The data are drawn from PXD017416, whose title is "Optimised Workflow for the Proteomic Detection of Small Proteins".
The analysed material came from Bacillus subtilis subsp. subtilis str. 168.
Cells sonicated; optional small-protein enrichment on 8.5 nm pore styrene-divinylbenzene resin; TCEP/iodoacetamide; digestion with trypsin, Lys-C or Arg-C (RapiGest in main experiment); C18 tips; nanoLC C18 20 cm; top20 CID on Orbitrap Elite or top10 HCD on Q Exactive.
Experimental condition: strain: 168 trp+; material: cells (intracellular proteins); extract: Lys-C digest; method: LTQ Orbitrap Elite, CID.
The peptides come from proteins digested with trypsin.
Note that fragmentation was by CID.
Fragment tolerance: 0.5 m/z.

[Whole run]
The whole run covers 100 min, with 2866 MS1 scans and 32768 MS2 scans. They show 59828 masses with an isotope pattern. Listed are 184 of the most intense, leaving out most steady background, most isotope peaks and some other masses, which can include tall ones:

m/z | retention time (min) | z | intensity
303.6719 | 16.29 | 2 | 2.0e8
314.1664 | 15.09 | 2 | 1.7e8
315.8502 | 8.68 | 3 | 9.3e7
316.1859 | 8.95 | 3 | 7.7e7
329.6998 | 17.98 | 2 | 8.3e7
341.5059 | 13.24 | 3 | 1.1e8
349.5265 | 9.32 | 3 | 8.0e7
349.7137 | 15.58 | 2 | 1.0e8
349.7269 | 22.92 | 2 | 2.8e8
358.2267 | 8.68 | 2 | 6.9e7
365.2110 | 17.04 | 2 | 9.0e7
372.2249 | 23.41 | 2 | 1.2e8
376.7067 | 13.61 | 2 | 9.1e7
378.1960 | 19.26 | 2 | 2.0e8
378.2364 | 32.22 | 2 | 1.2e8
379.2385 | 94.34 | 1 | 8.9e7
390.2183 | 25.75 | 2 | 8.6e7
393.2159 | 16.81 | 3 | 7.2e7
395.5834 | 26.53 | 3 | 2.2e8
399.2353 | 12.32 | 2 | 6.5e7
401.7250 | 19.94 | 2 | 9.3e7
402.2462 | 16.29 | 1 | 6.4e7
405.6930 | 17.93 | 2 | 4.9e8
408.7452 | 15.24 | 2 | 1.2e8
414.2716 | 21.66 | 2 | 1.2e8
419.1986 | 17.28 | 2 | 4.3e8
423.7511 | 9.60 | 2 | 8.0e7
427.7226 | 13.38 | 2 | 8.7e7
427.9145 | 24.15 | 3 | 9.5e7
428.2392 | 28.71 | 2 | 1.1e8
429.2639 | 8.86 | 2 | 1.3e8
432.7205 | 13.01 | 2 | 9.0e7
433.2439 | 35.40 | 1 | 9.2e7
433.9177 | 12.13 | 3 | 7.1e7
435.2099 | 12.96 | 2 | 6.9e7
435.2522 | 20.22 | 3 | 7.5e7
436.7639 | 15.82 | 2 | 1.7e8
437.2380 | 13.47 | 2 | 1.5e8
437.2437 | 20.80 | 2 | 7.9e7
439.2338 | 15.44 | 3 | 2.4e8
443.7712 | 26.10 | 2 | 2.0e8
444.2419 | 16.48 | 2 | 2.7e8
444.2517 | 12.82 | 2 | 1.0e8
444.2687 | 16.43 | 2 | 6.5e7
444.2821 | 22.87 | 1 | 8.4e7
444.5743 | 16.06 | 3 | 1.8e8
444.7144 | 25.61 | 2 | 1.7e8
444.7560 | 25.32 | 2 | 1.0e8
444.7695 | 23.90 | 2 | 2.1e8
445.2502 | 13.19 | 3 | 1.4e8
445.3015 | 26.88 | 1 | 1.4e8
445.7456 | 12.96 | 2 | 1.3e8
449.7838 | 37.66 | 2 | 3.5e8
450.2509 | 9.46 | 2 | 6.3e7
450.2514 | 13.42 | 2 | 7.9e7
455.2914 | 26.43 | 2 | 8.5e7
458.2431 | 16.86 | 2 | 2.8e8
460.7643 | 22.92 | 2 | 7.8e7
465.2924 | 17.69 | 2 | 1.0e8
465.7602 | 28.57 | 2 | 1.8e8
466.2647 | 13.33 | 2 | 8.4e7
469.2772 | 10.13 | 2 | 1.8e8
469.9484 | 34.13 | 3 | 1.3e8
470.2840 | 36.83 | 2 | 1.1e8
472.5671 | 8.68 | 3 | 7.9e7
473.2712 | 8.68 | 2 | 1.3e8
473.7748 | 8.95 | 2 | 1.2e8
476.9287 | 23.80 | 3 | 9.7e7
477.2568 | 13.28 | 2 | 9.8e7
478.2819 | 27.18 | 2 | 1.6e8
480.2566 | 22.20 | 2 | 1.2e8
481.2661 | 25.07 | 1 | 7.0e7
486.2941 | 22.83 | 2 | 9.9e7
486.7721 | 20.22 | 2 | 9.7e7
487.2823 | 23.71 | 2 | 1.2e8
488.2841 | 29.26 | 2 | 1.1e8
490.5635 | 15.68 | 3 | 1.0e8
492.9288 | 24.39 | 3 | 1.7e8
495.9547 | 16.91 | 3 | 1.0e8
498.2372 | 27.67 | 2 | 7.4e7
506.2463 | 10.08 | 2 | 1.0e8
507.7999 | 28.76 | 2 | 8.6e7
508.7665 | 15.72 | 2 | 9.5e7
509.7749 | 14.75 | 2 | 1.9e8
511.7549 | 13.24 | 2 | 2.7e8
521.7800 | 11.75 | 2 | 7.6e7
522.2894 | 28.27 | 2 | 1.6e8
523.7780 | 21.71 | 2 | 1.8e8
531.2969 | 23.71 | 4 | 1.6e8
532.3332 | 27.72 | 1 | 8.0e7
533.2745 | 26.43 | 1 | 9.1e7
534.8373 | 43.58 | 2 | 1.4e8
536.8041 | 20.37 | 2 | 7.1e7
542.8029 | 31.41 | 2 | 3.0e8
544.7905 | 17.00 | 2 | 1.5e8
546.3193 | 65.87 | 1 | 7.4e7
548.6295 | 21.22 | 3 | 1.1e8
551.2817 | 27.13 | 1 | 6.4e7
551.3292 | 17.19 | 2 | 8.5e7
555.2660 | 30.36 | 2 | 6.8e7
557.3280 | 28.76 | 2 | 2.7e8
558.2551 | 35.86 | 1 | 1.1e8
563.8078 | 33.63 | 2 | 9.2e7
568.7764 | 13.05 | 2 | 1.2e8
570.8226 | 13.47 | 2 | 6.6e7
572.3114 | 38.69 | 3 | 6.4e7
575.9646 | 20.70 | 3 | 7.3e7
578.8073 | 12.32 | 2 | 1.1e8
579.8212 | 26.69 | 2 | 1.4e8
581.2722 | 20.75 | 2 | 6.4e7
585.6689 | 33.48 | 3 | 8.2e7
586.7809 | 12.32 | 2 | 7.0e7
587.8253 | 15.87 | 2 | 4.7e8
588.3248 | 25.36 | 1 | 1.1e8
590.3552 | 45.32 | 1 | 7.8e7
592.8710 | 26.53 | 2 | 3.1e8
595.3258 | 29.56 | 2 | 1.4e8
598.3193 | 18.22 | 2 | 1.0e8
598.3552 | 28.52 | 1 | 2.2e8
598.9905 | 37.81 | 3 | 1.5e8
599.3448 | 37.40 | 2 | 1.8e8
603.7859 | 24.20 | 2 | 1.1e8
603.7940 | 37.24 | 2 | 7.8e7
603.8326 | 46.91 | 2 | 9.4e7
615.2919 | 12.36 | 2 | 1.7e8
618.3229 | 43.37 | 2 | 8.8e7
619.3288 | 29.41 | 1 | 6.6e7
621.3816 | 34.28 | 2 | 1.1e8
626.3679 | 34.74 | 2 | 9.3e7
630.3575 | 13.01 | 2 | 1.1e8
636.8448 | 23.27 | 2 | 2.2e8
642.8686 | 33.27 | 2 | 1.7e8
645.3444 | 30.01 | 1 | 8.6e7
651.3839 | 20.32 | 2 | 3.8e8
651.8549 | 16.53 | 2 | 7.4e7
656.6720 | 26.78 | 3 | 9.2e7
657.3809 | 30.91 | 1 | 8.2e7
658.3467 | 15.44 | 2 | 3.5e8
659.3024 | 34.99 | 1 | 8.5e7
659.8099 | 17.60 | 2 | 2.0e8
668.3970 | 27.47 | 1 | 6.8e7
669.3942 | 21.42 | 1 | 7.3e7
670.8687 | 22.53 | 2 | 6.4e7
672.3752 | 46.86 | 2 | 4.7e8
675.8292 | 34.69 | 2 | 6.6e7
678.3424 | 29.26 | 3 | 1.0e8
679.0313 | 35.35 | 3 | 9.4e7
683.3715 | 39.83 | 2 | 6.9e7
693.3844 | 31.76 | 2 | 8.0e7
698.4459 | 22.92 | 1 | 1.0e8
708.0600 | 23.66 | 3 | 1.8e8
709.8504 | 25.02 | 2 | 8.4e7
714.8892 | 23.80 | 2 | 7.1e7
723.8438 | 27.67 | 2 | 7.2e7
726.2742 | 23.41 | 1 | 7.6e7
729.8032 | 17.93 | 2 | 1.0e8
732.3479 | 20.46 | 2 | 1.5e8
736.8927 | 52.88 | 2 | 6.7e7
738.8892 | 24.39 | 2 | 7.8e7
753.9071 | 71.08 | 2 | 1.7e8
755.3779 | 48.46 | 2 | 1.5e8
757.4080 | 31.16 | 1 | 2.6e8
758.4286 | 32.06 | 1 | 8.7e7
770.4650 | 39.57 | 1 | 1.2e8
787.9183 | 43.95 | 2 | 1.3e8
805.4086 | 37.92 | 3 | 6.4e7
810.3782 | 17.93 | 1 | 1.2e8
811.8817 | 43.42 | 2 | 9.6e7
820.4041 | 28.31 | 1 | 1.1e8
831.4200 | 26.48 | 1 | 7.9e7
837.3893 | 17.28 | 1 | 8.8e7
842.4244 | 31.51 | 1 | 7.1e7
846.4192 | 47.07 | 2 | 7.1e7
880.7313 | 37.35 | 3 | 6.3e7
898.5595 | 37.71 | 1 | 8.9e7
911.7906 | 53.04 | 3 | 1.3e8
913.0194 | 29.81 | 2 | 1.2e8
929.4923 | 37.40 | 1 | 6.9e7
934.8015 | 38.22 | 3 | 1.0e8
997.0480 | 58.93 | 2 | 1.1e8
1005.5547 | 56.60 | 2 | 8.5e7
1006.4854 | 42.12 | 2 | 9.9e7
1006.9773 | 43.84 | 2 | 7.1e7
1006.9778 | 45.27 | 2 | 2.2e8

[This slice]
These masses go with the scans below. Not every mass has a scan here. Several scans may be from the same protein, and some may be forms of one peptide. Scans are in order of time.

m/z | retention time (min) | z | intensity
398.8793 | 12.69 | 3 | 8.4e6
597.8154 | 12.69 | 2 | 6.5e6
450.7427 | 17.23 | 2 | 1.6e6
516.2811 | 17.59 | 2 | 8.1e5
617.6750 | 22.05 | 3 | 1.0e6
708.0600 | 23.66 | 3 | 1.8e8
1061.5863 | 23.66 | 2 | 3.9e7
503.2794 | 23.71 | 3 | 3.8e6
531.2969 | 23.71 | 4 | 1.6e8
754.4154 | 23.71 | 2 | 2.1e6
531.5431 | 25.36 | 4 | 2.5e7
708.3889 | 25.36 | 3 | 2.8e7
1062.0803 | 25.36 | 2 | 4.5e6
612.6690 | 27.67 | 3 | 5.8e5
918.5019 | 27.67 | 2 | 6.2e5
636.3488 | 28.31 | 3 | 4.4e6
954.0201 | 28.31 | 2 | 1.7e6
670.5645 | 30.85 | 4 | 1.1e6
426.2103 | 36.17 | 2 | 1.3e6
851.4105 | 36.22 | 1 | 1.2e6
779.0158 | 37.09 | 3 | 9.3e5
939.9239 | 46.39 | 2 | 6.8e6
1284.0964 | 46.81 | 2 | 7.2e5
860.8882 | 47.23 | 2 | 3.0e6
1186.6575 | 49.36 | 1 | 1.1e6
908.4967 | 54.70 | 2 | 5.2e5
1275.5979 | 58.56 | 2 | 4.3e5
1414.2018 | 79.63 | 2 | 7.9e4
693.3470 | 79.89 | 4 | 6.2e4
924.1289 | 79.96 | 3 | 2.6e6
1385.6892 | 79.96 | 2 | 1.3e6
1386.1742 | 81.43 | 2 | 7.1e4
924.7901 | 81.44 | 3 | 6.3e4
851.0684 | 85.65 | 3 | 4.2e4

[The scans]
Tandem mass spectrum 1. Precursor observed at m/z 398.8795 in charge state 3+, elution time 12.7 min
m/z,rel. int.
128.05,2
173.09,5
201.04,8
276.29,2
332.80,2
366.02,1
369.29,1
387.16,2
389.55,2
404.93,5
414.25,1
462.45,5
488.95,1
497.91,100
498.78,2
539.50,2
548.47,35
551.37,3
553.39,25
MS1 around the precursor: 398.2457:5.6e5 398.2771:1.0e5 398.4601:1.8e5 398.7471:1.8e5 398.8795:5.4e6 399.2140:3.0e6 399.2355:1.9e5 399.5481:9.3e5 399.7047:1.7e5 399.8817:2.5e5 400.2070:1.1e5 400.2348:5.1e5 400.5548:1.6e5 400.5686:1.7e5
Proposed peptide: VTADSGIHARPA
Confidence: 0.99
Close rivals: none
Ion assignments: 497.91 is y10^2+, 548.47 is y11^2+, 553.39 is b11^2+, 201.04 is b2, 462.45 is y9^2+, 173.09 is a2, 404.93 is y8^2+, 551.37 is y5, 276.29 is y5^2+, 332.80 is y6^2+

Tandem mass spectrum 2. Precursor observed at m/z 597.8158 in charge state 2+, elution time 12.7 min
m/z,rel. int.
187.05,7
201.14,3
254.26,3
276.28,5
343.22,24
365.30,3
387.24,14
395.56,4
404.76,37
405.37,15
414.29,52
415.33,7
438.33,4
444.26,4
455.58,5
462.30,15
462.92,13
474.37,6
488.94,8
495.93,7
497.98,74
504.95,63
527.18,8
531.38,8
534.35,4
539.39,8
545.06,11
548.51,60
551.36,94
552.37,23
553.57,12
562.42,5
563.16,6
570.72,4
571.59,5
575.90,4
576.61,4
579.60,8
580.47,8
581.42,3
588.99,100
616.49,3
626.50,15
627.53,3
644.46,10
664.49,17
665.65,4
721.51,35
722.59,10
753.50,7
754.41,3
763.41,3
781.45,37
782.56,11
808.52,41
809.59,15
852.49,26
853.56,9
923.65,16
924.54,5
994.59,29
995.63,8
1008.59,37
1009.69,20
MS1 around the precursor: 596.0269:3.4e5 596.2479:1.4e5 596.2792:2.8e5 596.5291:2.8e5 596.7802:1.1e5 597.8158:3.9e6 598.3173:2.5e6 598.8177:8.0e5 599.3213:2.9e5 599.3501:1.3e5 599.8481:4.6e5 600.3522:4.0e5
The same neutral mass as scan 1, at another charge and at about the same time. The peaks in common include scan 1's b2, y5, y8^2+, y9^2+, y10^2+ and y11^2+.
Proposed peptide: VTADSGIHARPA
Confidence: 0.99
Close rivals: none
Ion assignments: 588.99 is precursor-H2O^2+, 551.36 is y5, 497.98 is y10^2+, 504.95 is b10^2+, 548.51 is y11^2+, 414.29 is y4, 808.52 is y8, 781.45 is b8, 404.76 is y8^2+, 1008.59 is b10, 721.51 is y7, 994.59 is y10, 852.49 is b9, 343.22 is y3, 552.37 is y5 isotope, 1009.69 is b10 isotope, 664.49 is y6, 923.65 is y9, 462.30 is y9^2+, 809.59 is y8 isotope, 387.24 is b4, 782.56 is b8 isotope, 644.46 is b7, 722.59 is y7 isotope, 853.56 is b9 isotope, 488.94 is y10-H2O^2+, 995.63 is y10 isotope, 531.38 is b6, 539.39 is y11-H2O^2+, 753.50 is a8, 187.05 is y2, 415.33 is y4 isotope, 474.37 is b5, 924.54 is y9 isotope, 665.65 is y6 isotope, 534.35 is y5-NH3, 763.41 is b8-H2O, 616.49 is a7, 254.26 is b3-H2O, 201.14 is b2

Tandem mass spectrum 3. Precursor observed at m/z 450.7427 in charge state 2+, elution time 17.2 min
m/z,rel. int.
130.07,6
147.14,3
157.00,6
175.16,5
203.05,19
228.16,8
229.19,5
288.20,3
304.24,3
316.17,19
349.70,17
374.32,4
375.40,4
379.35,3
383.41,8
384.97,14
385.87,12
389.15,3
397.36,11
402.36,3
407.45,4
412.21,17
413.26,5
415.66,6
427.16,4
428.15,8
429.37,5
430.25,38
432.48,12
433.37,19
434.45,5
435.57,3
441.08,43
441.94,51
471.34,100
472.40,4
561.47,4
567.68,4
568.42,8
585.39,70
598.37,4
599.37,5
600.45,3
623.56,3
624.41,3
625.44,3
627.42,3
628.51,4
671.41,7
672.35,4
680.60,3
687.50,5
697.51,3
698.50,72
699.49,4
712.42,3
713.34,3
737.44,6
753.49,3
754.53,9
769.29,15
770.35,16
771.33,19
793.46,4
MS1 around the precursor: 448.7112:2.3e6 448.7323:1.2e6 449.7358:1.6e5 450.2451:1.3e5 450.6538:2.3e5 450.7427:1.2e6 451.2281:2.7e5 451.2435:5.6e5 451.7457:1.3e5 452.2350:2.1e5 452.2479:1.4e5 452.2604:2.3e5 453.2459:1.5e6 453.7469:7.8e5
Proposed peptide: SDLNPNIK
Confidence: 0.99
Close rivals: none
Ion assignments: 471.34 is y4, 698.50 is y6, 585.39 is y5, 441.94 is precursor-H2O^2+, 430.25 is b4, 316.17 is b3, 203.05 is b2, 349.70 is y6^2+, 412.21 is b4-H2O, 754.53 is b7, 568.42 is y5-NH3, 737.44 is b7-NH3, 175.16 is a2, 472.40 is y4 isotope, 374.32 is y3, 699.49 is y6 isotope, 624.41 is b6-NH3, 147.14 is y1, 288.20 is a3

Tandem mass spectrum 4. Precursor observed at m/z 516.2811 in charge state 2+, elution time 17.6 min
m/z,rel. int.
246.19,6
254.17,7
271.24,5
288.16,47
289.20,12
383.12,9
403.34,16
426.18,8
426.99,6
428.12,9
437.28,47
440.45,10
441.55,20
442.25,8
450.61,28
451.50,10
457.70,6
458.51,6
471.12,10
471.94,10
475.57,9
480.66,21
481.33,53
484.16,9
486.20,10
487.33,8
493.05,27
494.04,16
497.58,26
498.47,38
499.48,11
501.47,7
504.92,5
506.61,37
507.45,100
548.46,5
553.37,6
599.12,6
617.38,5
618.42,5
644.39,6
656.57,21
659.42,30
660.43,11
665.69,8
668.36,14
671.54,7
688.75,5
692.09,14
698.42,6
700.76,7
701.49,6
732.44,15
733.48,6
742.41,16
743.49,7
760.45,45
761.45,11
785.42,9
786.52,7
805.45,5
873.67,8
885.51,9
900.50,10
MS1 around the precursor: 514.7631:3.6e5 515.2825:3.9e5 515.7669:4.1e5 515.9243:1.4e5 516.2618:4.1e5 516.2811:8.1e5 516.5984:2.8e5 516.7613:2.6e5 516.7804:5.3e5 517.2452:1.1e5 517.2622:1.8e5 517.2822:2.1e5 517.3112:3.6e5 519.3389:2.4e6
Proposed peptide: ASLTFEHVK
Confidence: 0.99
Close rivals: none
Ion assignments: 507.45 is precursor-H2O^2+, 437.28 is y7^2+, 760.45 is y6, 659.42 is y5, 742.41 is y6-H2O, 660.43 is y5 isotope, 761.45 is y6 isotope, 885.51 is b8, 383.12 is y3, 873.67 is y7, 254.17 is b3-H2O, 246.19 is y2

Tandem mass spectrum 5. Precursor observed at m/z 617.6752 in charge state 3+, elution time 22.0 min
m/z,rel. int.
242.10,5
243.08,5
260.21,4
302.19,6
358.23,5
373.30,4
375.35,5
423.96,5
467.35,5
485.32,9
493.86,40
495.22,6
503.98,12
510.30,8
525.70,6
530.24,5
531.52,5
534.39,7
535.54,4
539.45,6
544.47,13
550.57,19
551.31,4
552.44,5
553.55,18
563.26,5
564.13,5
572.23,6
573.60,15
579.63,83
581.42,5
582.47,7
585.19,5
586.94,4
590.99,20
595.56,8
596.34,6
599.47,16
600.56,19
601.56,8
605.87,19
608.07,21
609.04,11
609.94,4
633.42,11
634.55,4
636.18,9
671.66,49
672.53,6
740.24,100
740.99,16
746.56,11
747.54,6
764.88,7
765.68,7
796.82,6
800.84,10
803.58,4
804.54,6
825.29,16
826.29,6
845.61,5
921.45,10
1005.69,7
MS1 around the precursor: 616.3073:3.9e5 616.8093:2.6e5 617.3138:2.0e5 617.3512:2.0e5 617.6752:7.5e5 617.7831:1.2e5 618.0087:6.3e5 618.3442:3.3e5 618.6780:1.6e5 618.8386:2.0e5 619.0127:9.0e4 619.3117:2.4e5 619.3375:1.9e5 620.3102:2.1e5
Proposed peptide: DSGIHARPATVLVQTASK
Confidence: 0.99
Close rivals: none
Ion assignments: 740.24 is y14^2+, 579.63 is y17^3+, 671.66 is y13^2+, 493.86 is y14^3+, 550.57 is y16^3+, 553.55 is b11^2+, 825.29 is y16^2+, 544.47 is b11-H2O^2+ or y16-H2O^3+, 503.98 is b10^2+, 746.56 is y7, 633.42 is y6, 636.18 is y12^2+, 510.30 is b5, 534.39 is y5, 747.54 is y7 isotope, 242.10 is b3-H2O, 845.61 is y8, 581.42 is b6, 373.30 is b4, 260.21 is b3, 634.55 is y6 isotope

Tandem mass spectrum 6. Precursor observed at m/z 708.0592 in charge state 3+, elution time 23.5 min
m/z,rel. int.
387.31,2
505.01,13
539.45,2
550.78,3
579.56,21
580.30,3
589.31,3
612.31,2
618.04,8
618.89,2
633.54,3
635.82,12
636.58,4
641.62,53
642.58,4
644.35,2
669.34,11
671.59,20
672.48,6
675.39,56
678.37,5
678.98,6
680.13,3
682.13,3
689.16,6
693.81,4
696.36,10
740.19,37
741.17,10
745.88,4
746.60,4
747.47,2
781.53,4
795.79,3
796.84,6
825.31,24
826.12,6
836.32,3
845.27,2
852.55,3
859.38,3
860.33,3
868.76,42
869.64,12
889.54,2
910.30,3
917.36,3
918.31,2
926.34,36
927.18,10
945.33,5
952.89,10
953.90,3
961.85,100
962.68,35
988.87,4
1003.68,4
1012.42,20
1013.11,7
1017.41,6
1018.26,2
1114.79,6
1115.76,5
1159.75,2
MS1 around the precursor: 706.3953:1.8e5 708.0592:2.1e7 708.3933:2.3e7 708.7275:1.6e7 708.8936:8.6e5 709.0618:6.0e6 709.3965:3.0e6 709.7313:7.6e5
Relative to scan 5, this peptide measures about 271.15 Da heavier. Shared peaks include that scan's y12^2+, y13^2+, y14^2+, y16^2+ and y17^3+. Moved by the same mass: that scan's b4 to 644.35 (b7 here), b5 to 781.53 (b8 here), b6 to 852.55 (b9 here).
Proposed peptide: VTADSGIHARPATVLVQTASK
Confidence: 0.99
Close rivals: none
Ion assignments: 961.85 is y19^2+, 675.39 is y20^3+, 641.62 is y19^3+, 868.76 is y17^2+, 740.19 is y14^2+, 926.34 is y18^2+, 825.31 is y16^2+, 579.56 is y17^3+, 1012.42 is y20^2+, 671.59 is y13^2+, 505.01 is b10^2+, 635.82 is y12^2+, 952.89 is y19-H2O^2+ or y19-NH3^2+, 618.04 is y18^3+, 1114.79 is y11, 1115.76 is y11 isotope, 781.53 is b8, 852.55 is b9, 644.35 is b7, 387.31 is b4

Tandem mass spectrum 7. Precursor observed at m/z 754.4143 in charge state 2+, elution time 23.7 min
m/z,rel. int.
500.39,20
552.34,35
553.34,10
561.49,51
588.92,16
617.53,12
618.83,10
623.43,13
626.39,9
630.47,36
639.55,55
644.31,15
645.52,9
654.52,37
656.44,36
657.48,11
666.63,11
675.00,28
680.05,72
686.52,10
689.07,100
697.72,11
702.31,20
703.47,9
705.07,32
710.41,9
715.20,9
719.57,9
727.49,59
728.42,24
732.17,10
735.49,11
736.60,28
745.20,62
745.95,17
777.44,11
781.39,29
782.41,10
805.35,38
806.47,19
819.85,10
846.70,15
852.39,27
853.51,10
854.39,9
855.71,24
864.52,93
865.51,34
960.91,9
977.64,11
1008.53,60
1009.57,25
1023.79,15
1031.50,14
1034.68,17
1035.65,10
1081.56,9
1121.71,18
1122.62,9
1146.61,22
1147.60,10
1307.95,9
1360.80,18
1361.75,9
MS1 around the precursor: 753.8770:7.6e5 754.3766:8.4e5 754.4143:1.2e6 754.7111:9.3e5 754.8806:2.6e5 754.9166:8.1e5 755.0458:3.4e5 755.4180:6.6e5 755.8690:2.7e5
Against scan 2, the neutral mass is about 313.20 Da heavier. Shared peaks include that scan's b7, b8, b9 and b10. Moved by the same mass: scan 2's y2 to 500.39 (y5 here), y3 to 656.44 (y6 here), y4 to 727.49 (y7 here), y5 to 864.52 (y8 here), y6 to 977.64 (y9 here).
Proposed peptide: VTADSGIHARPATVL
Confidence: 0.99
Close rivals: none
Ion assignments: 689.07 is b14^2+, 864.52 is y8, 745.20 is precursor-H2O^2+, 1008.53 is b10, 727.49 is y7, 639.55 is b13^2+, 561.49 is y11^2+, 654.52 is y13^2+, 656.44 is y6, 865.51 is y8 isotope, 705.07 is y14^2+, 781.39 is b8, 852.39 is b9, 1009.57 is b10 isotope, 728.42 is y7 isotope, 500.39 is y5, 1121.71 is y11, 1034.68 is y10, 644.31 is b7, 977.64 is y9, 657.48 is y6 isotope, 853.51 is b9 isotope, 782.41 is b8 isotope, 618.83 is y12^2+, 1035.65 is y10 isotope, 710.41 is y7-NH3, 1122.62 is y11 isotope, 626.39 is b7-H2O

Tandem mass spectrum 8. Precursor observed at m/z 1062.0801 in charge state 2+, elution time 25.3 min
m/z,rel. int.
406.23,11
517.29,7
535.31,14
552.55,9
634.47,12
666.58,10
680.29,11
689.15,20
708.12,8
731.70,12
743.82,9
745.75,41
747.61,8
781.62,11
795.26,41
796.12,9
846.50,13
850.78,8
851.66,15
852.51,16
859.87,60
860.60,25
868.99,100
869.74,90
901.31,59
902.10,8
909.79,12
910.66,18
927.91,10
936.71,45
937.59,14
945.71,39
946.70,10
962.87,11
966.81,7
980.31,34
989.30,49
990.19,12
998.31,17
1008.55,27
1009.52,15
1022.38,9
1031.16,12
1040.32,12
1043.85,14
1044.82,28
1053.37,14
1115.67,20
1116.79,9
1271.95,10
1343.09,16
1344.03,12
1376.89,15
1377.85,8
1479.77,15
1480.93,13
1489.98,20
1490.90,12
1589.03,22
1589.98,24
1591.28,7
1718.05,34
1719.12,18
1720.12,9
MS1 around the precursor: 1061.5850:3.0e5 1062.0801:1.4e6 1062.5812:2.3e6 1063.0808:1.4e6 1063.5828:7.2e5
Against scan 6, this peptide measures about 0.99 Da heavier. The peaks in common include scan 6's b8, b9 and y17^2+.
Proposed peptide: VTADSGIHARPATVLVQ[+0.9840]TASK
Confidence: 0.98
Close rivals: none
Ion assignments: 868.99 is y17^2+, 859.87 is b17^2+, 989.30 is b20^2+, 795.26 is b16^2+, 745.75 is b15^2+, 945.71 is b19^2+, 1718.05 is b17, 1008.55 is b10, 1589.98 is b16 isotope, 1589.03 is b16, 1115.67 is y11, 689.15 is b14^2+, 1489.98 is b15, 1719.12 is b17 isotope, 852.51 is b9, 1343.09 is y13, 1009.52 is b10 isotope, 1376.89 is b14, 1479.77 is y14, 1053.37 is precursor-H2O^2+, 535.31 is y5, 1480.93 is y14 isotope, 846.50 is y8, 1344.03 is y13 isotope, 634.47 is y6, 1490.90 is b15 isotope, 781.62 is b8, 406.23 is y4, 1271.95 is y12, 1116.79 is y11 isotope, 747.61 is y7, 1377.85 is b14 isotope, 517.29 is y5-H2O

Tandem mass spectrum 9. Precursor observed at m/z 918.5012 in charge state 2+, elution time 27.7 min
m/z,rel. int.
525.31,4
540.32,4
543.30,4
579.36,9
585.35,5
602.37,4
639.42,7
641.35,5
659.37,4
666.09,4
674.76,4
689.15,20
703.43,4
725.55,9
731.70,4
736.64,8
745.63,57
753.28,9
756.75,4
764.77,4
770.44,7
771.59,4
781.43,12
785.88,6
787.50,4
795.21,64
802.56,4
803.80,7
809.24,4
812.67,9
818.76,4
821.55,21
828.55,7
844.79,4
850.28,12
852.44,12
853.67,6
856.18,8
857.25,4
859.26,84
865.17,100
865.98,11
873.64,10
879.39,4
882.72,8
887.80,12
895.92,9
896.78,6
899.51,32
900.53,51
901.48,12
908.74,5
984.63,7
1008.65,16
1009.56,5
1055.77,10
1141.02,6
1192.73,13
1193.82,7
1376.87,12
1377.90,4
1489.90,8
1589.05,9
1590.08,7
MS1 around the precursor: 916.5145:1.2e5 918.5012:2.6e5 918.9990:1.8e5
Relative to scan 6, this peptide measures about 286.17 Da lighter. Shared peaks include scan 6's b8 and b9. Moved by the same mass, divided by the ion's charge: scan 6's y11 to 828.55 (y8 here), y17^2+ to 725.55 (y14^2+ here), y19^2+ to 818.76 (y16^2+ here).
Proposed peptide: VTADSGIHARPATVLVQT
Confidence: 0.99
Close rivals: none
Ion assignments: 859.26 is b17^2+, 795.21 is b16^2+, 745.63 is b15^2+, 689.15 is b14^2+, 1008.65 is b10, 1192.73 is y11, 1376.87 is b14, 852.44 is b9, 781.43 is b8, 1055.77 is y10, 1589.05 is b16, 725.55 is y14^2+, 1489.90 is b15, 984.63 is y9, 1590.08 is b16 isotope, 1193.82 is y11 isotope, 828.55 is y8, 1009.56 is b10 isotope, 818.76 is y16^2+, 731.70 is y7, 1377.90 is b14 isotope

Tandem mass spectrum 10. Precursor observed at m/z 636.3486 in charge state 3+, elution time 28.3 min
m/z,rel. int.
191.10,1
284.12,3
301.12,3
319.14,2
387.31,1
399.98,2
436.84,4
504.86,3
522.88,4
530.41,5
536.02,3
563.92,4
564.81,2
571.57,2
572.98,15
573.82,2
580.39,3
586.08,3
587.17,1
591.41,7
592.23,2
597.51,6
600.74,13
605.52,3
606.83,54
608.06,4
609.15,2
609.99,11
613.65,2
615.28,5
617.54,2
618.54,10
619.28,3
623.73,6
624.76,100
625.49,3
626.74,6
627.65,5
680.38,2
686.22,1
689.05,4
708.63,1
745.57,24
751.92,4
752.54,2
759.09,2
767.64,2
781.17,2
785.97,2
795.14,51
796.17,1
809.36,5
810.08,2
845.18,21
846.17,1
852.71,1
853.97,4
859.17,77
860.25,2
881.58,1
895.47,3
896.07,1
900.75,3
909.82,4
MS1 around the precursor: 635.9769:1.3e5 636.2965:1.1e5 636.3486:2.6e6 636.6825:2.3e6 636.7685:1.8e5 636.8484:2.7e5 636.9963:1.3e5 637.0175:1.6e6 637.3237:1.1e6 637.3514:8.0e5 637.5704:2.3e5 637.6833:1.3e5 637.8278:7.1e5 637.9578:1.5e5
Compared with scan 9, this peptide measures about 71.04 Da heavier. The peaks in common include that scan's b15^2+, b16^2+ and b17^2+. Moved by the same mass, divided by the ion's charge: that scan's y16^2+ to 853.97 (y17^2+ here).
Proposed peptide: VTADSGIHARPATVLVQTA
Confidence: 0.99
Close rivals: none
Ion assignments: 859.17 is b17^2+, 606.83 is b18^3+, 795.14 is b16^2+, 745.57 is b15^2+, 845.18 is y17-H2O^2+, 572.98 is b17^3+, 600.74 is b18-H2O^3+, 853.97 is y17^2+, 504.86 is b10^2+, 301.12 is y3-H2O

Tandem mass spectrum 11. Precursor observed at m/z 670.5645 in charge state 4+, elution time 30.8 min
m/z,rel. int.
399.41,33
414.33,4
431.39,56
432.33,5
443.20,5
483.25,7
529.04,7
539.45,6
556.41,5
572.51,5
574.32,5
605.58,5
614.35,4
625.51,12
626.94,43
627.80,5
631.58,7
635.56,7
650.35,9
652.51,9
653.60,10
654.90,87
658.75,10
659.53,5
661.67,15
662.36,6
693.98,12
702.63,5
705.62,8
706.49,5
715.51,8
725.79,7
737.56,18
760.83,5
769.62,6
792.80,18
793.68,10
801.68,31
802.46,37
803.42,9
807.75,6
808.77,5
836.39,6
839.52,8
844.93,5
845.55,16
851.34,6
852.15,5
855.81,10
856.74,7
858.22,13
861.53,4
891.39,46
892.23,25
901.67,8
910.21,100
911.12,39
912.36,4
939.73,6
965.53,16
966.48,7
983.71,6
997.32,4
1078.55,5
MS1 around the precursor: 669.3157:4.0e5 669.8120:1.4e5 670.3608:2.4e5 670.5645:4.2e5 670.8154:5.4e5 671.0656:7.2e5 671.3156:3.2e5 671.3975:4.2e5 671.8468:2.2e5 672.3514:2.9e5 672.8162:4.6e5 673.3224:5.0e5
Proposed peptide: GREAC[+57.0215]LDYIQSHWSDM[+15.9949]RPNSLK
Confidence: 0.98
Close rivals: none
Ion assignments: 910.21 is b15^2+, 431.39 is y7^2+, 626.94 is y15^3+, 802.46 is b7, 801.68 is y13^2+, 737.56 is y12^2+, 965.53 is b8, 858.22 is y14^2+, 693.98 is y11^2+, 625.51 is y10^2+, 803.42 is b7 isotope, 966.48 is b8 isotope, 1078.55 is b9, 574.32 is b5, 861.53 is y7, 414.33 is b4

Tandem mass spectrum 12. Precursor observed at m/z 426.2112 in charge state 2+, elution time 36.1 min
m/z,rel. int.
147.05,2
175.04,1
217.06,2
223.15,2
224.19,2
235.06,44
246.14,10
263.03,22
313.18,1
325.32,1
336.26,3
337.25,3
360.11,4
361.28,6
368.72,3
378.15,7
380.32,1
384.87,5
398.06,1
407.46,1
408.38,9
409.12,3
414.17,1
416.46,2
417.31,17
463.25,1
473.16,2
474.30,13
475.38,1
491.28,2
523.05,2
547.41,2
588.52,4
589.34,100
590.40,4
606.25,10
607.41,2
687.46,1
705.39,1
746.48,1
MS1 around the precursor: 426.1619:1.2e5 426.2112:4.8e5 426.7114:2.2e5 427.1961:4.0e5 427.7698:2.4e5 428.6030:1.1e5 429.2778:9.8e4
Proposed peptide: DFDLDVK
Confidence: 0.99
Close rivals: none
Ion assignments: 589.34 is y5, 235.06 is a2, 263.03 is b2, 417.31 is precursor-H2O^2+, 474.30 is y4, 246.14 is y2, 606.25 is b5, 378.15 is b3, 361.28 is y3, 360.11 is b3-H2O, 590.40 is y5 isotope, 368.72 is y6^2+, 147.05 is y1, 607.41 is b5 isotope, 475.38 is y4 isotope

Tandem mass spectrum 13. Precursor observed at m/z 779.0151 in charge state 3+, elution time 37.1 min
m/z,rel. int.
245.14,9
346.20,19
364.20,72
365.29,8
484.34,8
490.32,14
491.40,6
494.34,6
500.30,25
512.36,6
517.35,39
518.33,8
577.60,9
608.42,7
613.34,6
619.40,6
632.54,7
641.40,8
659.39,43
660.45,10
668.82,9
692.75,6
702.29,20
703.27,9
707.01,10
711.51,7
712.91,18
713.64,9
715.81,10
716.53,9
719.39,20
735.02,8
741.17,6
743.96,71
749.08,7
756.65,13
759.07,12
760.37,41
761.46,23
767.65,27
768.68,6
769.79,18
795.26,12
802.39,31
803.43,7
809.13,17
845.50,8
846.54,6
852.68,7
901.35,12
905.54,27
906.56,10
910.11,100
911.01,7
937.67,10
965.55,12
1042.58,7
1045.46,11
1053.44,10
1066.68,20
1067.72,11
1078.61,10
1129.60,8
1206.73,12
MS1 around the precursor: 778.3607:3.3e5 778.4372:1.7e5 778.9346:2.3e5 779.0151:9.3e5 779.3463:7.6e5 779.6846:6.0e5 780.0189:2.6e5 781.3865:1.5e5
Compared with scan 11, the neutral mass is about 344.21 Da lighter. Shared peaks include scan 11's b7, b8, b9 and b15^2+. Shifted by that mass: that scan's y7 to 517.35 (y4 here).
Proposed peptide: GREAC[+57.0215]LDYIQSHWSDMRPN
Confidence: 0.99
Close rivals: none
Ion assignments: 910.11 is b15^2+, 659.39 is a6 or y16-H2O^3+, 760.37 is y18^3+, 517.35 is y4, 802.39 is b7, 905.54 is y7, 767.65 is y12^2+, 500.30 is y4-NH3, 719.39 is y6, 809.13 is b13^2+, 965.55 is b8, 1206.73 is b10, 1078.61 is b9, 906.56 is y7 isotope, 707.01 is b12-H2O^2+, 715.81 is b12^2+, 1129.60 is y9, 641.40 is y15^3+, 518.33 is y4 isotope, 1042.58 is y8, 852.68 is b14^2+, 803.43 is b7 isotope

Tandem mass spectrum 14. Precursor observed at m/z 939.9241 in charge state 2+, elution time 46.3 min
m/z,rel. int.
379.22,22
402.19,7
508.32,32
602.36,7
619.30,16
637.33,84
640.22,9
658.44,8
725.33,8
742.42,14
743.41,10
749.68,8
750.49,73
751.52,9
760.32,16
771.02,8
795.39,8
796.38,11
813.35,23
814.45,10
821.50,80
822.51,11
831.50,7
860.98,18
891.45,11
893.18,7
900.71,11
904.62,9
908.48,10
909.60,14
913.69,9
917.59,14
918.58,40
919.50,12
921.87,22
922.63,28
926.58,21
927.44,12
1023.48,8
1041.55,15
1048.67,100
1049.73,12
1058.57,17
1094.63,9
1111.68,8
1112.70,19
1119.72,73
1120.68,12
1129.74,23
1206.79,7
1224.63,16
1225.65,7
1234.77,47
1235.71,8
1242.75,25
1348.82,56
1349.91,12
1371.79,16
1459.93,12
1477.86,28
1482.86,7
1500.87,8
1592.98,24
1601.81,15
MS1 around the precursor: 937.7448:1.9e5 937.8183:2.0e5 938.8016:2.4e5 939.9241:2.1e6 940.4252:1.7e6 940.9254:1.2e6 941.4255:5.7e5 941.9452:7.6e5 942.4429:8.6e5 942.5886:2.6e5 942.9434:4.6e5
Proposed peptide: ASGADENDALNALEETMK
Confidence: 0.99
Close rivals: none
Ion assignments: 1048.67 is y9, 637.33 is y5, 821.50 is y7, 750.49 is y6, 1119.72 is y10, 1348.82 is y12, 1234.77 is y11, 918.58 is y8-NH3, 508.32 is y4, 1477.86 is y13, 1242.75 is b13, 1592.98 is y14, 813.35 is b9-H2O, 1129.74 is b12, 379.22 is y3, 926.58 is b10-H2O, 1112.70 is b12-NH3, 860.98 is y16^2+, 1058.57 is b11, 1371.79 is b14, 760.32 is b8, 1224.63 is b13-H2O, 1601.81 is b16, 1041.55 is b11-NH3, 917.59 is y8-H2O, 742.42 is b8-H2O, 1120.68 is y10 isotope, 927.44 is b10-H2O isotope, 1049.73 is y9 isotope, 919.50 is y8-NH3 isotope, 1349.91 is y12 isotope, 822.51 is y7 isotope, 751.52 is y6 isotope, 904.62 is y17^2+, 1111.68 is b12-H2O, 1500.87 is b15, 1235.71 is y11 isotope, 1482.86 is b15-H2O, 831.50 is b9, 402.19 is b5

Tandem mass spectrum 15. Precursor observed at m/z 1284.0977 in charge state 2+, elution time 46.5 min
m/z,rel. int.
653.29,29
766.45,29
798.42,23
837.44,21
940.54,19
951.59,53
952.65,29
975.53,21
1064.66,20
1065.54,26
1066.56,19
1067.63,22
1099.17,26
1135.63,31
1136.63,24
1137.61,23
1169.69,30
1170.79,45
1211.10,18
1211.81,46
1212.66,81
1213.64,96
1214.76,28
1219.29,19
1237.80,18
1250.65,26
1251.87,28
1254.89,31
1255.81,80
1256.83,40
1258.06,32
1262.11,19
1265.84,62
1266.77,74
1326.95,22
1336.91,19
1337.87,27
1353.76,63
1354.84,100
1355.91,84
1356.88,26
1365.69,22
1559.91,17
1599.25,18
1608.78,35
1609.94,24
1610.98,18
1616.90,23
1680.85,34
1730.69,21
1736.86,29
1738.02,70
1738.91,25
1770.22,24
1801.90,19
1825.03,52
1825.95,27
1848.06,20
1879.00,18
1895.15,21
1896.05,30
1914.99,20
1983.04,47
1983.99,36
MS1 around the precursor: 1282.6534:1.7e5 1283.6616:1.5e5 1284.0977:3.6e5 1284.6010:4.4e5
Proposed peptide: GAEITISASGADEN[+0.9840]DALNALEETM[+15.9949]K
Confidence: 0.85
Close rivals: none
Ion assignments: 1255.81 is y24^2+, 1738.02 is y16, 951.59 is y8, 1825.03 is y17, 1983.04 is y19, 1983.99 is y19 isotope, 1680.85 is y15, 1135.63 is y10, 1896.05 is y18, 952.65 is y8 isotope, 766.45 is y6, 653.29 is y5, 1825.95 is y17 isotope, 1099.17 is y21^2+, 1250.65 is y11, 1738.91 is y16 isotope, 1136.63 is y10 isotope, 1616.90 is b17, 1365.69 is y12, 837.44 is y7, 1064.66 is y9, 1914.99 is b20, 940.54 is b11-H2O, 1801.90 is b19, 1879.00 is y18-NH3

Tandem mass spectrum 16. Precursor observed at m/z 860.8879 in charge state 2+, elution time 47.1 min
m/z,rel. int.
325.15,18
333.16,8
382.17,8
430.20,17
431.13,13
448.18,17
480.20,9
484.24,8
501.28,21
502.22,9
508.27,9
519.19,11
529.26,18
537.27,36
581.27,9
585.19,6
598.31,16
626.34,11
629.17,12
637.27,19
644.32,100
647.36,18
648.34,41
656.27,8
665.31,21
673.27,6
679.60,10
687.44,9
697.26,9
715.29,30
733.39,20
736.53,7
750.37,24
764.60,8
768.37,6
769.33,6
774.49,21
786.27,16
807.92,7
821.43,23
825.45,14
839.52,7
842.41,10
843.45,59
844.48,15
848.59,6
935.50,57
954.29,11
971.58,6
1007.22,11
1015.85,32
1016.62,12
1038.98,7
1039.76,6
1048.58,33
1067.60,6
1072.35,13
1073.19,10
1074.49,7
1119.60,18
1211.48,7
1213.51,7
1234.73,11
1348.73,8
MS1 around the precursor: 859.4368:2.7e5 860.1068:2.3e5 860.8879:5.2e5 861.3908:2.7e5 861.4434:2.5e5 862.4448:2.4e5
Relative to scan 14, the neutral mass is about 158.07 Da lighter. Recurring here: that scan's y4, y5, y6, y7, y9, y10, y11 and y12. Shifted by that mass: that scan's b9 to 673.27 (b7 here), b12 to 971.58 (b10 here), b14 to 1213.51 (b12 here).
Proposed peptide: GADENDALNALEETMK
Confidence: 0.99
Close rivals: none
Ion assignments: 935.50 is y8, 1048.58 is y9, 750.37 is y6, 821.43 is y7, 733.39 is y6-NH3, 637.27 is y5, 1119.60 is y10, 786.27 is b8, 1234.73 is y11, 508.27 is y4, 656.27 is b7-NH3, 1348.73 is y12, 1213.51 is b12, 769.33 is b8-NH3, 768.37 is b8-H2O, 673.27 is b7, 971.58 is b10, 1067.60 is b11-NH3, 585.19 is b6-NH3

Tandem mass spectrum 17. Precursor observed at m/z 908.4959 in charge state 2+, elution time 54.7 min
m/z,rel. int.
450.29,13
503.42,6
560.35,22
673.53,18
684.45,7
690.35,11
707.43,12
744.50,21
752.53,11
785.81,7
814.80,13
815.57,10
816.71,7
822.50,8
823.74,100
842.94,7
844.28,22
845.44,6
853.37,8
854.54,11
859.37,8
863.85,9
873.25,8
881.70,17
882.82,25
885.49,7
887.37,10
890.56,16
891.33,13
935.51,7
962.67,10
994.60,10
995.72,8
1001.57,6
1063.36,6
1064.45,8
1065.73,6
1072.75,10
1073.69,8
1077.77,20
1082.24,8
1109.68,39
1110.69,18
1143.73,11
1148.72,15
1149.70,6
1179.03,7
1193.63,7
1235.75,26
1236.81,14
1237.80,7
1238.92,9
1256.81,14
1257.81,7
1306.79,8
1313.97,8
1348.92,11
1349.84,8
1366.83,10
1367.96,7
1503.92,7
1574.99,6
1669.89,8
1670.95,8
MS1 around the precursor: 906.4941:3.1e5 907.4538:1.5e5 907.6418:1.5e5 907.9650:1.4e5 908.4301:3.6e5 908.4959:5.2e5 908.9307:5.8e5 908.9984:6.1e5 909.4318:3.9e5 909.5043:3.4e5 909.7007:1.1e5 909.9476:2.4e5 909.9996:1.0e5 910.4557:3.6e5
Proposed peptide: VAPSILSADFAALGNEIK
Confidence: 0.99
Close rivals: none
Ion assignments: 823.74 is y16^2+, 1235.75 is y12, 560.35 is y5, 744.50 is y7, 1077.77 is y10, 673.53 is y6, 1148.72 is y11, 1236.81 is y12 isotope, 1256.81 is b13, 814.80 is y16-H2O^2+, 450.29 is b5-H2O, 854.54 is b9, 1143.73 is b12, 1348.92 is y13, 815.57 is y8, 962.67 is y9, 1072.75 is b11, 1670.95 is b17 isotope, 1349.84 is y13 isotope, 1073.69 is b11 isotope, 1313.97 is b14, 1669.89 is b17, 1257.81 is b13 isotope, 1001.57 is b10, 1149.70 is y11 isotope, 503.42 is y4

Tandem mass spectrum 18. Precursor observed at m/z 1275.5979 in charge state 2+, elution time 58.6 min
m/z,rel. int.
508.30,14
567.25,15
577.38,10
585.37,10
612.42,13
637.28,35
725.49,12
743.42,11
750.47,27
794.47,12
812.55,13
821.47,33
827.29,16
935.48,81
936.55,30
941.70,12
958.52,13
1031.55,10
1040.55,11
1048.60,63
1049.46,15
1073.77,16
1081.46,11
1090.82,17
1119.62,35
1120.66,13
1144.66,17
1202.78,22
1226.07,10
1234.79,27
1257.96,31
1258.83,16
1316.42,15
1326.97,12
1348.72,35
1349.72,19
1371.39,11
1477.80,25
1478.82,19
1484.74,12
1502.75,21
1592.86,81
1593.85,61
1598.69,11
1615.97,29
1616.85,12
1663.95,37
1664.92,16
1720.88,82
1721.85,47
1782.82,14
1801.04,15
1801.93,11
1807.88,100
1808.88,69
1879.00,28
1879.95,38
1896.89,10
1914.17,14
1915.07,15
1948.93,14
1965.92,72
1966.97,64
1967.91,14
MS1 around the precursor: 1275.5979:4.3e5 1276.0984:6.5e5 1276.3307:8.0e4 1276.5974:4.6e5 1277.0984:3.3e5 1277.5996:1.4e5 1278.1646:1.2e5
Against scan 14, this peptide measures about 671.35 Da heavier. Recurring here: that scan's y6, y7, y9, y10, y11, y12, y13 and y14. Moved by the same mass: that scan's b9 to 1502.75 (b16 here), b12 to 1801.04 (b19 here).
Proposed peptide: GAEITISASGADENDALNALEETMK
Confidence: 0.99
Close rivals: none
Ion assignments: 1807.88 is y17, 1720.88 is y16, 935.48 is y8, 1592.86 is y14, 1965.92 is y19, 1808.88 is y17 isotope, 1966.97 is y19 isotope, 1048.60 is y9, 1593.85 is y14 isotope, 1721.85 is y16 isotope, 1879.95 is y18 isotope, 1663.95 is y15, 1348.72 is y12, 637.28 is y5, 1119.62 is y10, 821.47 is y7, 936.55 is y8 isotope, 1615.97 is b17, 1879.00 is y18, 1234.79 is y11, 750.47 is y6, 1477.80 is y13, 1202.78 is b13 or y23-H2O^2+, 1502.75 is b16, 1478.82 is y13 isotope, 1349.72 is y12 isotope, 1090.82 is y21^2+, 1664.92 is y15 isotope, 1801.04 is b19, 1049.46 is y9 isotope, 508.30 is y4, 1782.82 is b19-H2O, 1948.93 is y19-NH3, 958.52 is b11, 1120.66 is y10 isotope, 812.55 is b9-H2O, 1616.85 is b17 isotope, 1484.74 is b16-H2O, 725.49 is b8-H2O, 1801.93 is b19 isotope, 743.42 is b8, 1031.55 is y9-NH3, 1896.89 is b20-NH3, 585.37 is b6

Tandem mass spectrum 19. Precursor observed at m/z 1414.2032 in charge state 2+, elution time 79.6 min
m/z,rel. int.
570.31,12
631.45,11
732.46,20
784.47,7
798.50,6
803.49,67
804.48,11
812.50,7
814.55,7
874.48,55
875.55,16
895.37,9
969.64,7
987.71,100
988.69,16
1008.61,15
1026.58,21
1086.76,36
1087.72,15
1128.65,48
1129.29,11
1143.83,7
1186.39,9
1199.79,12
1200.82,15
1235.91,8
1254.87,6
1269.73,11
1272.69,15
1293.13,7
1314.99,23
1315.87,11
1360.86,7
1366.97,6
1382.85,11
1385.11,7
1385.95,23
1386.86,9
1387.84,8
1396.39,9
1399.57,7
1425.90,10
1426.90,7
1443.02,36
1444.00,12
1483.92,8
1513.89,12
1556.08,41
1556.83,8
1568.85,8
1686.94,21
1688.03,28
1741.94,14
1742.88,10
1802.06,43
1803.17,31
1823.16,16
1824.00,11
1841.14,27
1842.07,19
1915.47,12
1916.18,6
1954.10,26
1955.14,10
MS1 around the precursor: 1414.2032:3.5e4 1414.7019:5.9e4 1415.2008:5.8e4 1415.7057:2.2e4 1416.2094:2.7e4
Proposed peptide: EEVVDPEDIDMLQDLVLAATNE[+57.0215]ALK
Confidence: 0.65
Close rivals: none
Ion assignments: 987.71 is y9, 803.49 is y7, 874.48 is y8, 1128.65 is y20^2+, 1802.06 is y16, 1556.08 is y14, 1443.02 is y13, 1086.76 is y10, 1803.17 is y16 isotope, 1841.14 is b16, 1954.10 is b17, 1385.95 is b12, 1314.99 is y12, 1026.58 is b9, 1686.94 is y15, 732.46 is y6, 1842.07 is b16 isotope, 988.69 is y9 isotope, 875.55 is y8 isotope, 1008.61 is b9-H2O, 1087.72 is y10 isotope, 1272.69 is b11, 1741.94 is b15, 1444.00 is y13 isotope, 1199.79 is y11, 1513.89 is b13, 1315.87 is y12 isotope, 631.45 is y5, 804.48 is y7 isotope, 1742.88 is b15 isotope, 1955.14 is b17 isotope, 1425.90 is y13-NH3, 1186.39 is y21^2+, 895.37 is b8-H2O, 1386.86 is b12 isotope, 1235.91 is y22^2+, 969.64 is y9-H2O, 1426.90 is y13-NH3 isotope, 1254.87 is b11-H2O, 798.50 is b7

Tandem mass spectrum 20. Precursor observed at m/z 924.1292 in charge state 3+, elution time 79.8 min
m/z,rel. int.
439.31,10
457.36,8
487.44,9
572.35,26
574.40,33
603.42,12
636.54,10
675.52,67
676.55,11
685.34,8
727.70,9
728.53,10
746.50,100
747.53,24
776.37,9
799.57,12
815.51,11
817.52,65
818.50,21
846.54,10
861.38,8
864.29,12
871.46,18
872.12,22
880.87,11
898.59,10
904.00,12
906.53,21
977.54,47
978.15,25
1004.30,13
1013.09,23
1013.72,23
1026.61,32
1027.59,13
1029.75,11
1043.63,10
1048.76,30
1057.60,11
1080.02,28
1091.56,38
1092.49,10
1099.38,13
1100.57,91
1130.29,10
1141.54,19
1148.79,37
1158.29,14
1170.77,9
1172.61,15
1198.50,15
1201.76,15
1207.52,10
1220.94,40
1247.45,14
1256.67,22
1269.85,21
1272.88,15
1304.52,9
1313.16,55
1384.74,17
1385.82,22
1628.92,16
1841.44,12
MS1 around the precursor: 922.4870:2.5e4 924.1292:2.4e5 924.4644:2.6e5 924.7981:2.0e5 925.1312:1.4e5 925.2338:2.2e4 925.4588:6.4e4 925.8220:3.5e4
Proposed peptide: EEVVDPEDIDMLQDLVLAATNEALK
Confidence: 0.99
Close rivals: none
Ion assignments: 746.50 is y7, 675.52 is y6, 817.52 is y8, 977.54 is b17^2+, 1220.94 is b22^2+, 1148.79 is y21-H2O^2+, 574.40 is y5, 1026.61 is b9, 1048.76 is b19^2+, 572.35 is b5, 747.53 is y7 isotope, 1013.09 is b18^2+, 1385.82 is y13, 818.50 is y8 isotope, 1141.54 is b10, 871.46 is b15^2+, 1628.92 is b14, 1004.30 is b18-H2O^2+, 1099.38 is b20^2+, 1027.59 is b9 isotope, 799.57 is y8-H2O, 1029.75 is y10, 676.55 is y6 isotope, 1207.52 is y22^2+, 439.31 is b4-H2O, 728.53 is y7-H2O, 457.36 is b4

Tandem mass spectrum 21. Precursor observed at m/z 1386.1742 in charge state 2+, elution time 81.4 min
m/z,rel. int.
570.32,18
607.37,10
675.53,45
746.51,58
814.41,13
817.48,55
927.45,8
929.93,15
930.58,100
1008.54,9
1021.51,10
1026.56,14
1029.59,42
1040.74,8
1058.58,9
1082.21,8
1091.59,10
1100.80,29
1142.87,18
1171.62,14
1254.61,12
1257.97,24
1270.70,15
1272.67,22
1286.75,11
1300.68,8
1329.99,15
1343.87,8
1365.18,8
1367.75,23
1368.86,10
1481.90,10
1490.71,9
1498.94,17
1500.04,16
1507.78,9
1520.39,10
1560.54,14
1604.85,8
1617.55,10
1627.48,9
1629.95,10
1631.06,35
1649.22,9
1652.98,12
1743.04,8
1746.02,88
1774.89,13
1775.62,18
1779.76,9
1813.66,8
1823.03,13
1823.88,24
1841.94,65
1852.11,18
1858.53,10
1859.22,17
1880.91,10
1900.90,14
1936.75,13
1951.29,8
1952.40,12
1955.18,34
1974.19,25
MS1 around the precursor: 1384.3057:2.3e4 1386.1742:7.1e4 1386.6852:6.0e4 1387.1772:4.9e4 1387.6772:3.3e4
Relative to scan 20, the neutral mass is about 0.97 Da heavier. The peaks in common include scan 20's b9, y6, y7, y8 and y10.
Proposed peptide: EEVVDPEDIDMLQ[+0.9840]DLVLAATNEALK
Confidence: 0.98
Close rivals: none
Ion assignments: 930.58 is y9, 1746.02 is y16, 1841.94 is b16, 746.51 is y7, 817.48 is y8, 675.53 is y6, 1029.59 is y10, 1631.06 is y15, 1955.18 is b17, 1100.80 is y20^2+, 1974.19 is y18, 1823.88 is b16-H2O, 1257.97 is y12, 1367.75 is b12-H2O, 1272.67 is b11, 1142.87 is y11, 1859.22 is y17, 1026.56 is b9, 1254.61 is b11-H2O, 1368.86 is b12-H2O isotope, 1629.95 is b14, 1481.90 is y14-H2O, 1008.54 is b9-H2O, 1743.04 is b15

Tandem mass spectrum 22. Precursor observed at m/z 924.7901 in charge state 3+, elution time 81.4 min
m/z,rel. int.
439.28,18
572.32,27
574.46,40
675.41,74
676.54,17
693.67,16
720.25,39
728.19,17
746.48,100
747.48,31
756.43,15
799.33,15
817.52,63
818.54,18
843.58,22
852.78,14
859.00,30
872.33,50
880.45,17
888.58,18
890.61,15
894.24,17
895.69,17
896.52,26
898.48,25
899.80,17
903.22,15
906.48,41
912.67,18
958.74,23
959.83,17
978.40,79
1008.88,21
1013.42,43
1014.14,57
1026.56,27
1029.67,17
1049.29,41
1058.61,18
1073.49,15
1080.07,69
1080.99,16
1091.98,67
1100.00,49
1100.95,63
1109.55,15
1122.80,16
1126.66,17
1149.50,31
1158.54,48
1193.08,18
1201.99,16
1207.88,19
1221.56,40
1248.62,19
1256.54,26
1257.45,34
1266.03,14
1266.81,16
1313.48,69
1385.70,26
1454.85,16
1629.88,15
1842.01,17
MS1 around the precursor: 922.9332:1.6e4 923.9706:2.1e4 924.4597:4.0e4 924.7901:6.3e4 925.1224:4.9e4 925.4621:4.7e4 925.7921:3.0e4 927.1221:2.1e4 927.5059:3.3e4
Proposed peptide: EEVVDPEDIDMLQ[+0.9840]DLVLAATNEALK selected as M+1
Confidence: 0.90
Close rivals: none
Ion assignments: 746.48 is y7, 978.40 is b17^2+, 675.41 is y6, 1313.48 is b24^2+, 817.52 is y8, 1100.95 is y20^2+, 872.33 is b15^2+, 1100.00 is b20^2+, 1158.54 is y21^2+, 1013.42 is b18^2+, 1049.29 is b19^2+, 574.46 is y5, 1221.56 is b22^2+, 1257.45 is y23^2+, 747.48 is y7 isotope, 572.32 is b5, 1026.56 is b9, 1385.70 is b12, 1207.88 is y22^2+, 912.67 is b16-H2O^2+ or y9-H2O, 439.28 is b4-H2O, 818.54 is y8 isotope, 676.54 is y6 isotope, 1029.67 is y10, 1842.01 is y17-NH3 or b16, 693.67 is b12^2+, 1629.88 is b14

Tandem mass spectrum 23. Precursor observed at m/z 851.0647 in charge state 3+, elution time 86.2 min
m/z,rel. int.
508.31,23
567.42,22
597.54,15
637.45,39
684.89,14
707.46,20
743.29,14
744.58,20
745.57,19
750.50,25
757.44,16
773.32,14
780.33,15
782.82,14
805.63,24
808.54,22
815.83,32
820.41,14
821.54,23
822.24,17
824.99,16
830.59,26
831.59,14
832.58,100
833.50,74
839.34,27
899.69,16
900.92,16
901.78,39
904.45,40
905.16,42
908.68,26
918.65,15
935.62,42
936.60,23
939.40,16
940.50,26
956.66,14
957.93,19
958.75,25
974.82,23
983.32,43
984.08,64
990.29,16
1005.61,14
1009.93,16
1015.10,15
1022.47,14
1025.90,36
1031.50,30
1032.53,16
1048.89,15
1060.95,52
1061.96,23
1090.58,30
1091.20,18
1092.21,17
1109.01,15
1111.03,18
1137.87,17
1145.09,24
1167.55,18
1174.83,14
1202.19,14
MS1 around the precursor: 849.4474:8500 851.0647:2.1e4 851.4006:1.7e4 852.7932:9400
Against scan 18, this peptide measures about 0.99 Da heavier. Shared peaks include scan 18's y4, y5, y6, y7, y8 and y21^2+.
Proposed peptide: GAEITISASGADEN[+0.9840]DALNALEETMK
Confidence: 0.60
Close rivals: GAEITISASGADENDALNALEETMK selected as M+1 [0.20]; GAEITISASGADENDALN[+0.9840]ALEETMK [0.05]
Ion assignments (top candidate): 984.08 is y19^2+, 935.62 is y8, 905.16 is y17^2+, 901.78 is b19^2+, 637.45 is y5, 830.59 is b9, 750.50 is y6, 821.54 is y7, 936.60 is y8 isotope, 508.31 is y4, 567.42 is b6-H2O, 1091.20 is y21^2+, 1137.87 is b23^2+, 831.59 is b9 isotope

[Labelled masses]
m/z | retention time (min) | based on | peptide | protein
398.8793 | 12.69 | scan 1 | VTADSGIHARPA | ptsH
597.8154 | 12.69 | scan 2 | VTADSGIHARPA | ptsH
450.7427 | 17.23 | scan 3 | SDLNPNIK | yxkC
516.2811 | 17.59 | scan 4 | ASLTFEHVK | yurJ
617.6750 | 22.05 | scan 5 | DSGIHARPATVLVQTASK | ptsH
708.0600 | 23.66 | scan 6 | VTADSGIHARPATVLVQTASK | ptsH
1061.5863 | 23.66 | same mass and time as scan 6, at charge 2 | VTADSGIHARPATVLVQTASK | ptsH
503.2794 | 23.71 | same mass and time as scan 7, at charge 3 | VTADSGIHARPATVL | ptsH
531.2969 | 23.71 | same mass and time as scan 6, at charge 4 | VTADSGIHARPATVLVQTASK | ptsH
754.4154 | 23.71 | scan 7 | VTADSGIHARPATVL | ptsH
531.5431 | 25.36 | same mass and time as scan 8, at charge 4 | VTADSGIHARPATVLVQ[+0.9840]TASK | ptsH
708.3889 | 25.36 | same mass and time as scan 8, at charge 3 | VTADSGIHARPATVLVQ[+0.9840]TASK | ptsH
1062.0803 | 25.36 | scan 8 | VTADSGIHARPATVLVQ[+0.9840]TASK | ptsH
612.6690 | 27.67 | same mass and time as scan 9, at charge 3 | VTADSGIHARPATVLVQT | ptsH
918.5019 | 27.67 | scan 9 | VTADSGIHARPATVLVQT | ptsH
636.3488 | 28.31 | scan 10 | VTADSGIHARPATVLVQTA | ptsH
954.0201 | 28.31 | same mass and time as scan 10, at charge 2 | VTADSGIHARPATVLVQTA | ptsH
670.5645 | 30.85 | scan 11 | GREAC[+57.0215]LDYIQSHWSDM[+15.9949]RPNSLK | ybdZ
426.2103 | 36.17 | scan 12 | DFDLDVK | yurJ
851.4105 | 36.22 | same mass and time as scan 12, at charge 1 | DFDLDVK | yurJ
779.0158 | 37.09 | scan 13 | GREAC[+57.0215]LDYIQSHWSDMRPN | ybdZ
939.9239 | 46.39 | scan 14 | ASGADENDALNALEETMK | ptsH
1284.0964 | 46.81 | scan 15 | GAEITISASGADEN[+0.9840]DALNALEETM[+15.9949]K | ptsH
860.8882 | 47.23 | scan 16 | GADENDALNALEETMK | ptsH
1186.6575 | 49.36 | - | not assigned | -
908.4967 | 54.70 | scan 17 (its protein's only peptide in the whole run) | VAPSILSADFAALGNEIK | rpe (rests on one peptide)
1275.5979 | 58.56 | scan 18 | GAEITISASGADENDALNALEETMK | ptsH
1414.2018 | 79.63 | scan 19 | EEVVDPEDIDMLQDLVLAATNE[+57.0215]ALK (uncertain) | yaaK, if the peptide is right
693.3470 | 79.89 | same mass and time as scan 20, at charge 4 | EEVVDPEDIDMLQDLVLAATNEALK | yaaK
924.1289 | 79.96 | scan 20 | EEVVDPEDIDMLQDLVLAATNEALK | yaaK
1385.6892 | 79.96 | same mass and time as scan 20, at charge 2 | EEVVDPEDIDMLQDLVLAATNEALK | yaaK
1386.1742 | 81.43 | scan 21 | EEVVDPEDIDMLQ[+0.9840]DLVLAATNEALK | yaaK
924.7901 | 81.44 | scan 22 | EEVVDPEDIDMLQ[+0.9840]DLVLAATNEALK selected as M+1 | yaaK
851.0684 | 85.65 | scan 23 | GAEITISASGADEN[+0.9840]DALNALEETMK (modification uncertain) | ptsH

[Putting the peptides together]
- Scans 1, 2, 5, 6, 7, 8, 9, 10, 14, 15, 16, 18 and 23: 9 peptides of Phosphocarrier protein HPr (ptsH, P08877). These scans cover residues 8-28 and 58-82 of its 88 residues.
- Scans 4 and 12: 2 peptides of Uncharacterized ABC transporter ATP-binding protein YurJ (yurJ, O32151). These scans cover residues 2-10 and 21-27 of its 367 residues.
- Scans 11 and 13: 2 peptides of Uncharacterized protein YbdZ (ybdZ, C0H3Q6). These scans cover residues 43-64 of its 69 residues.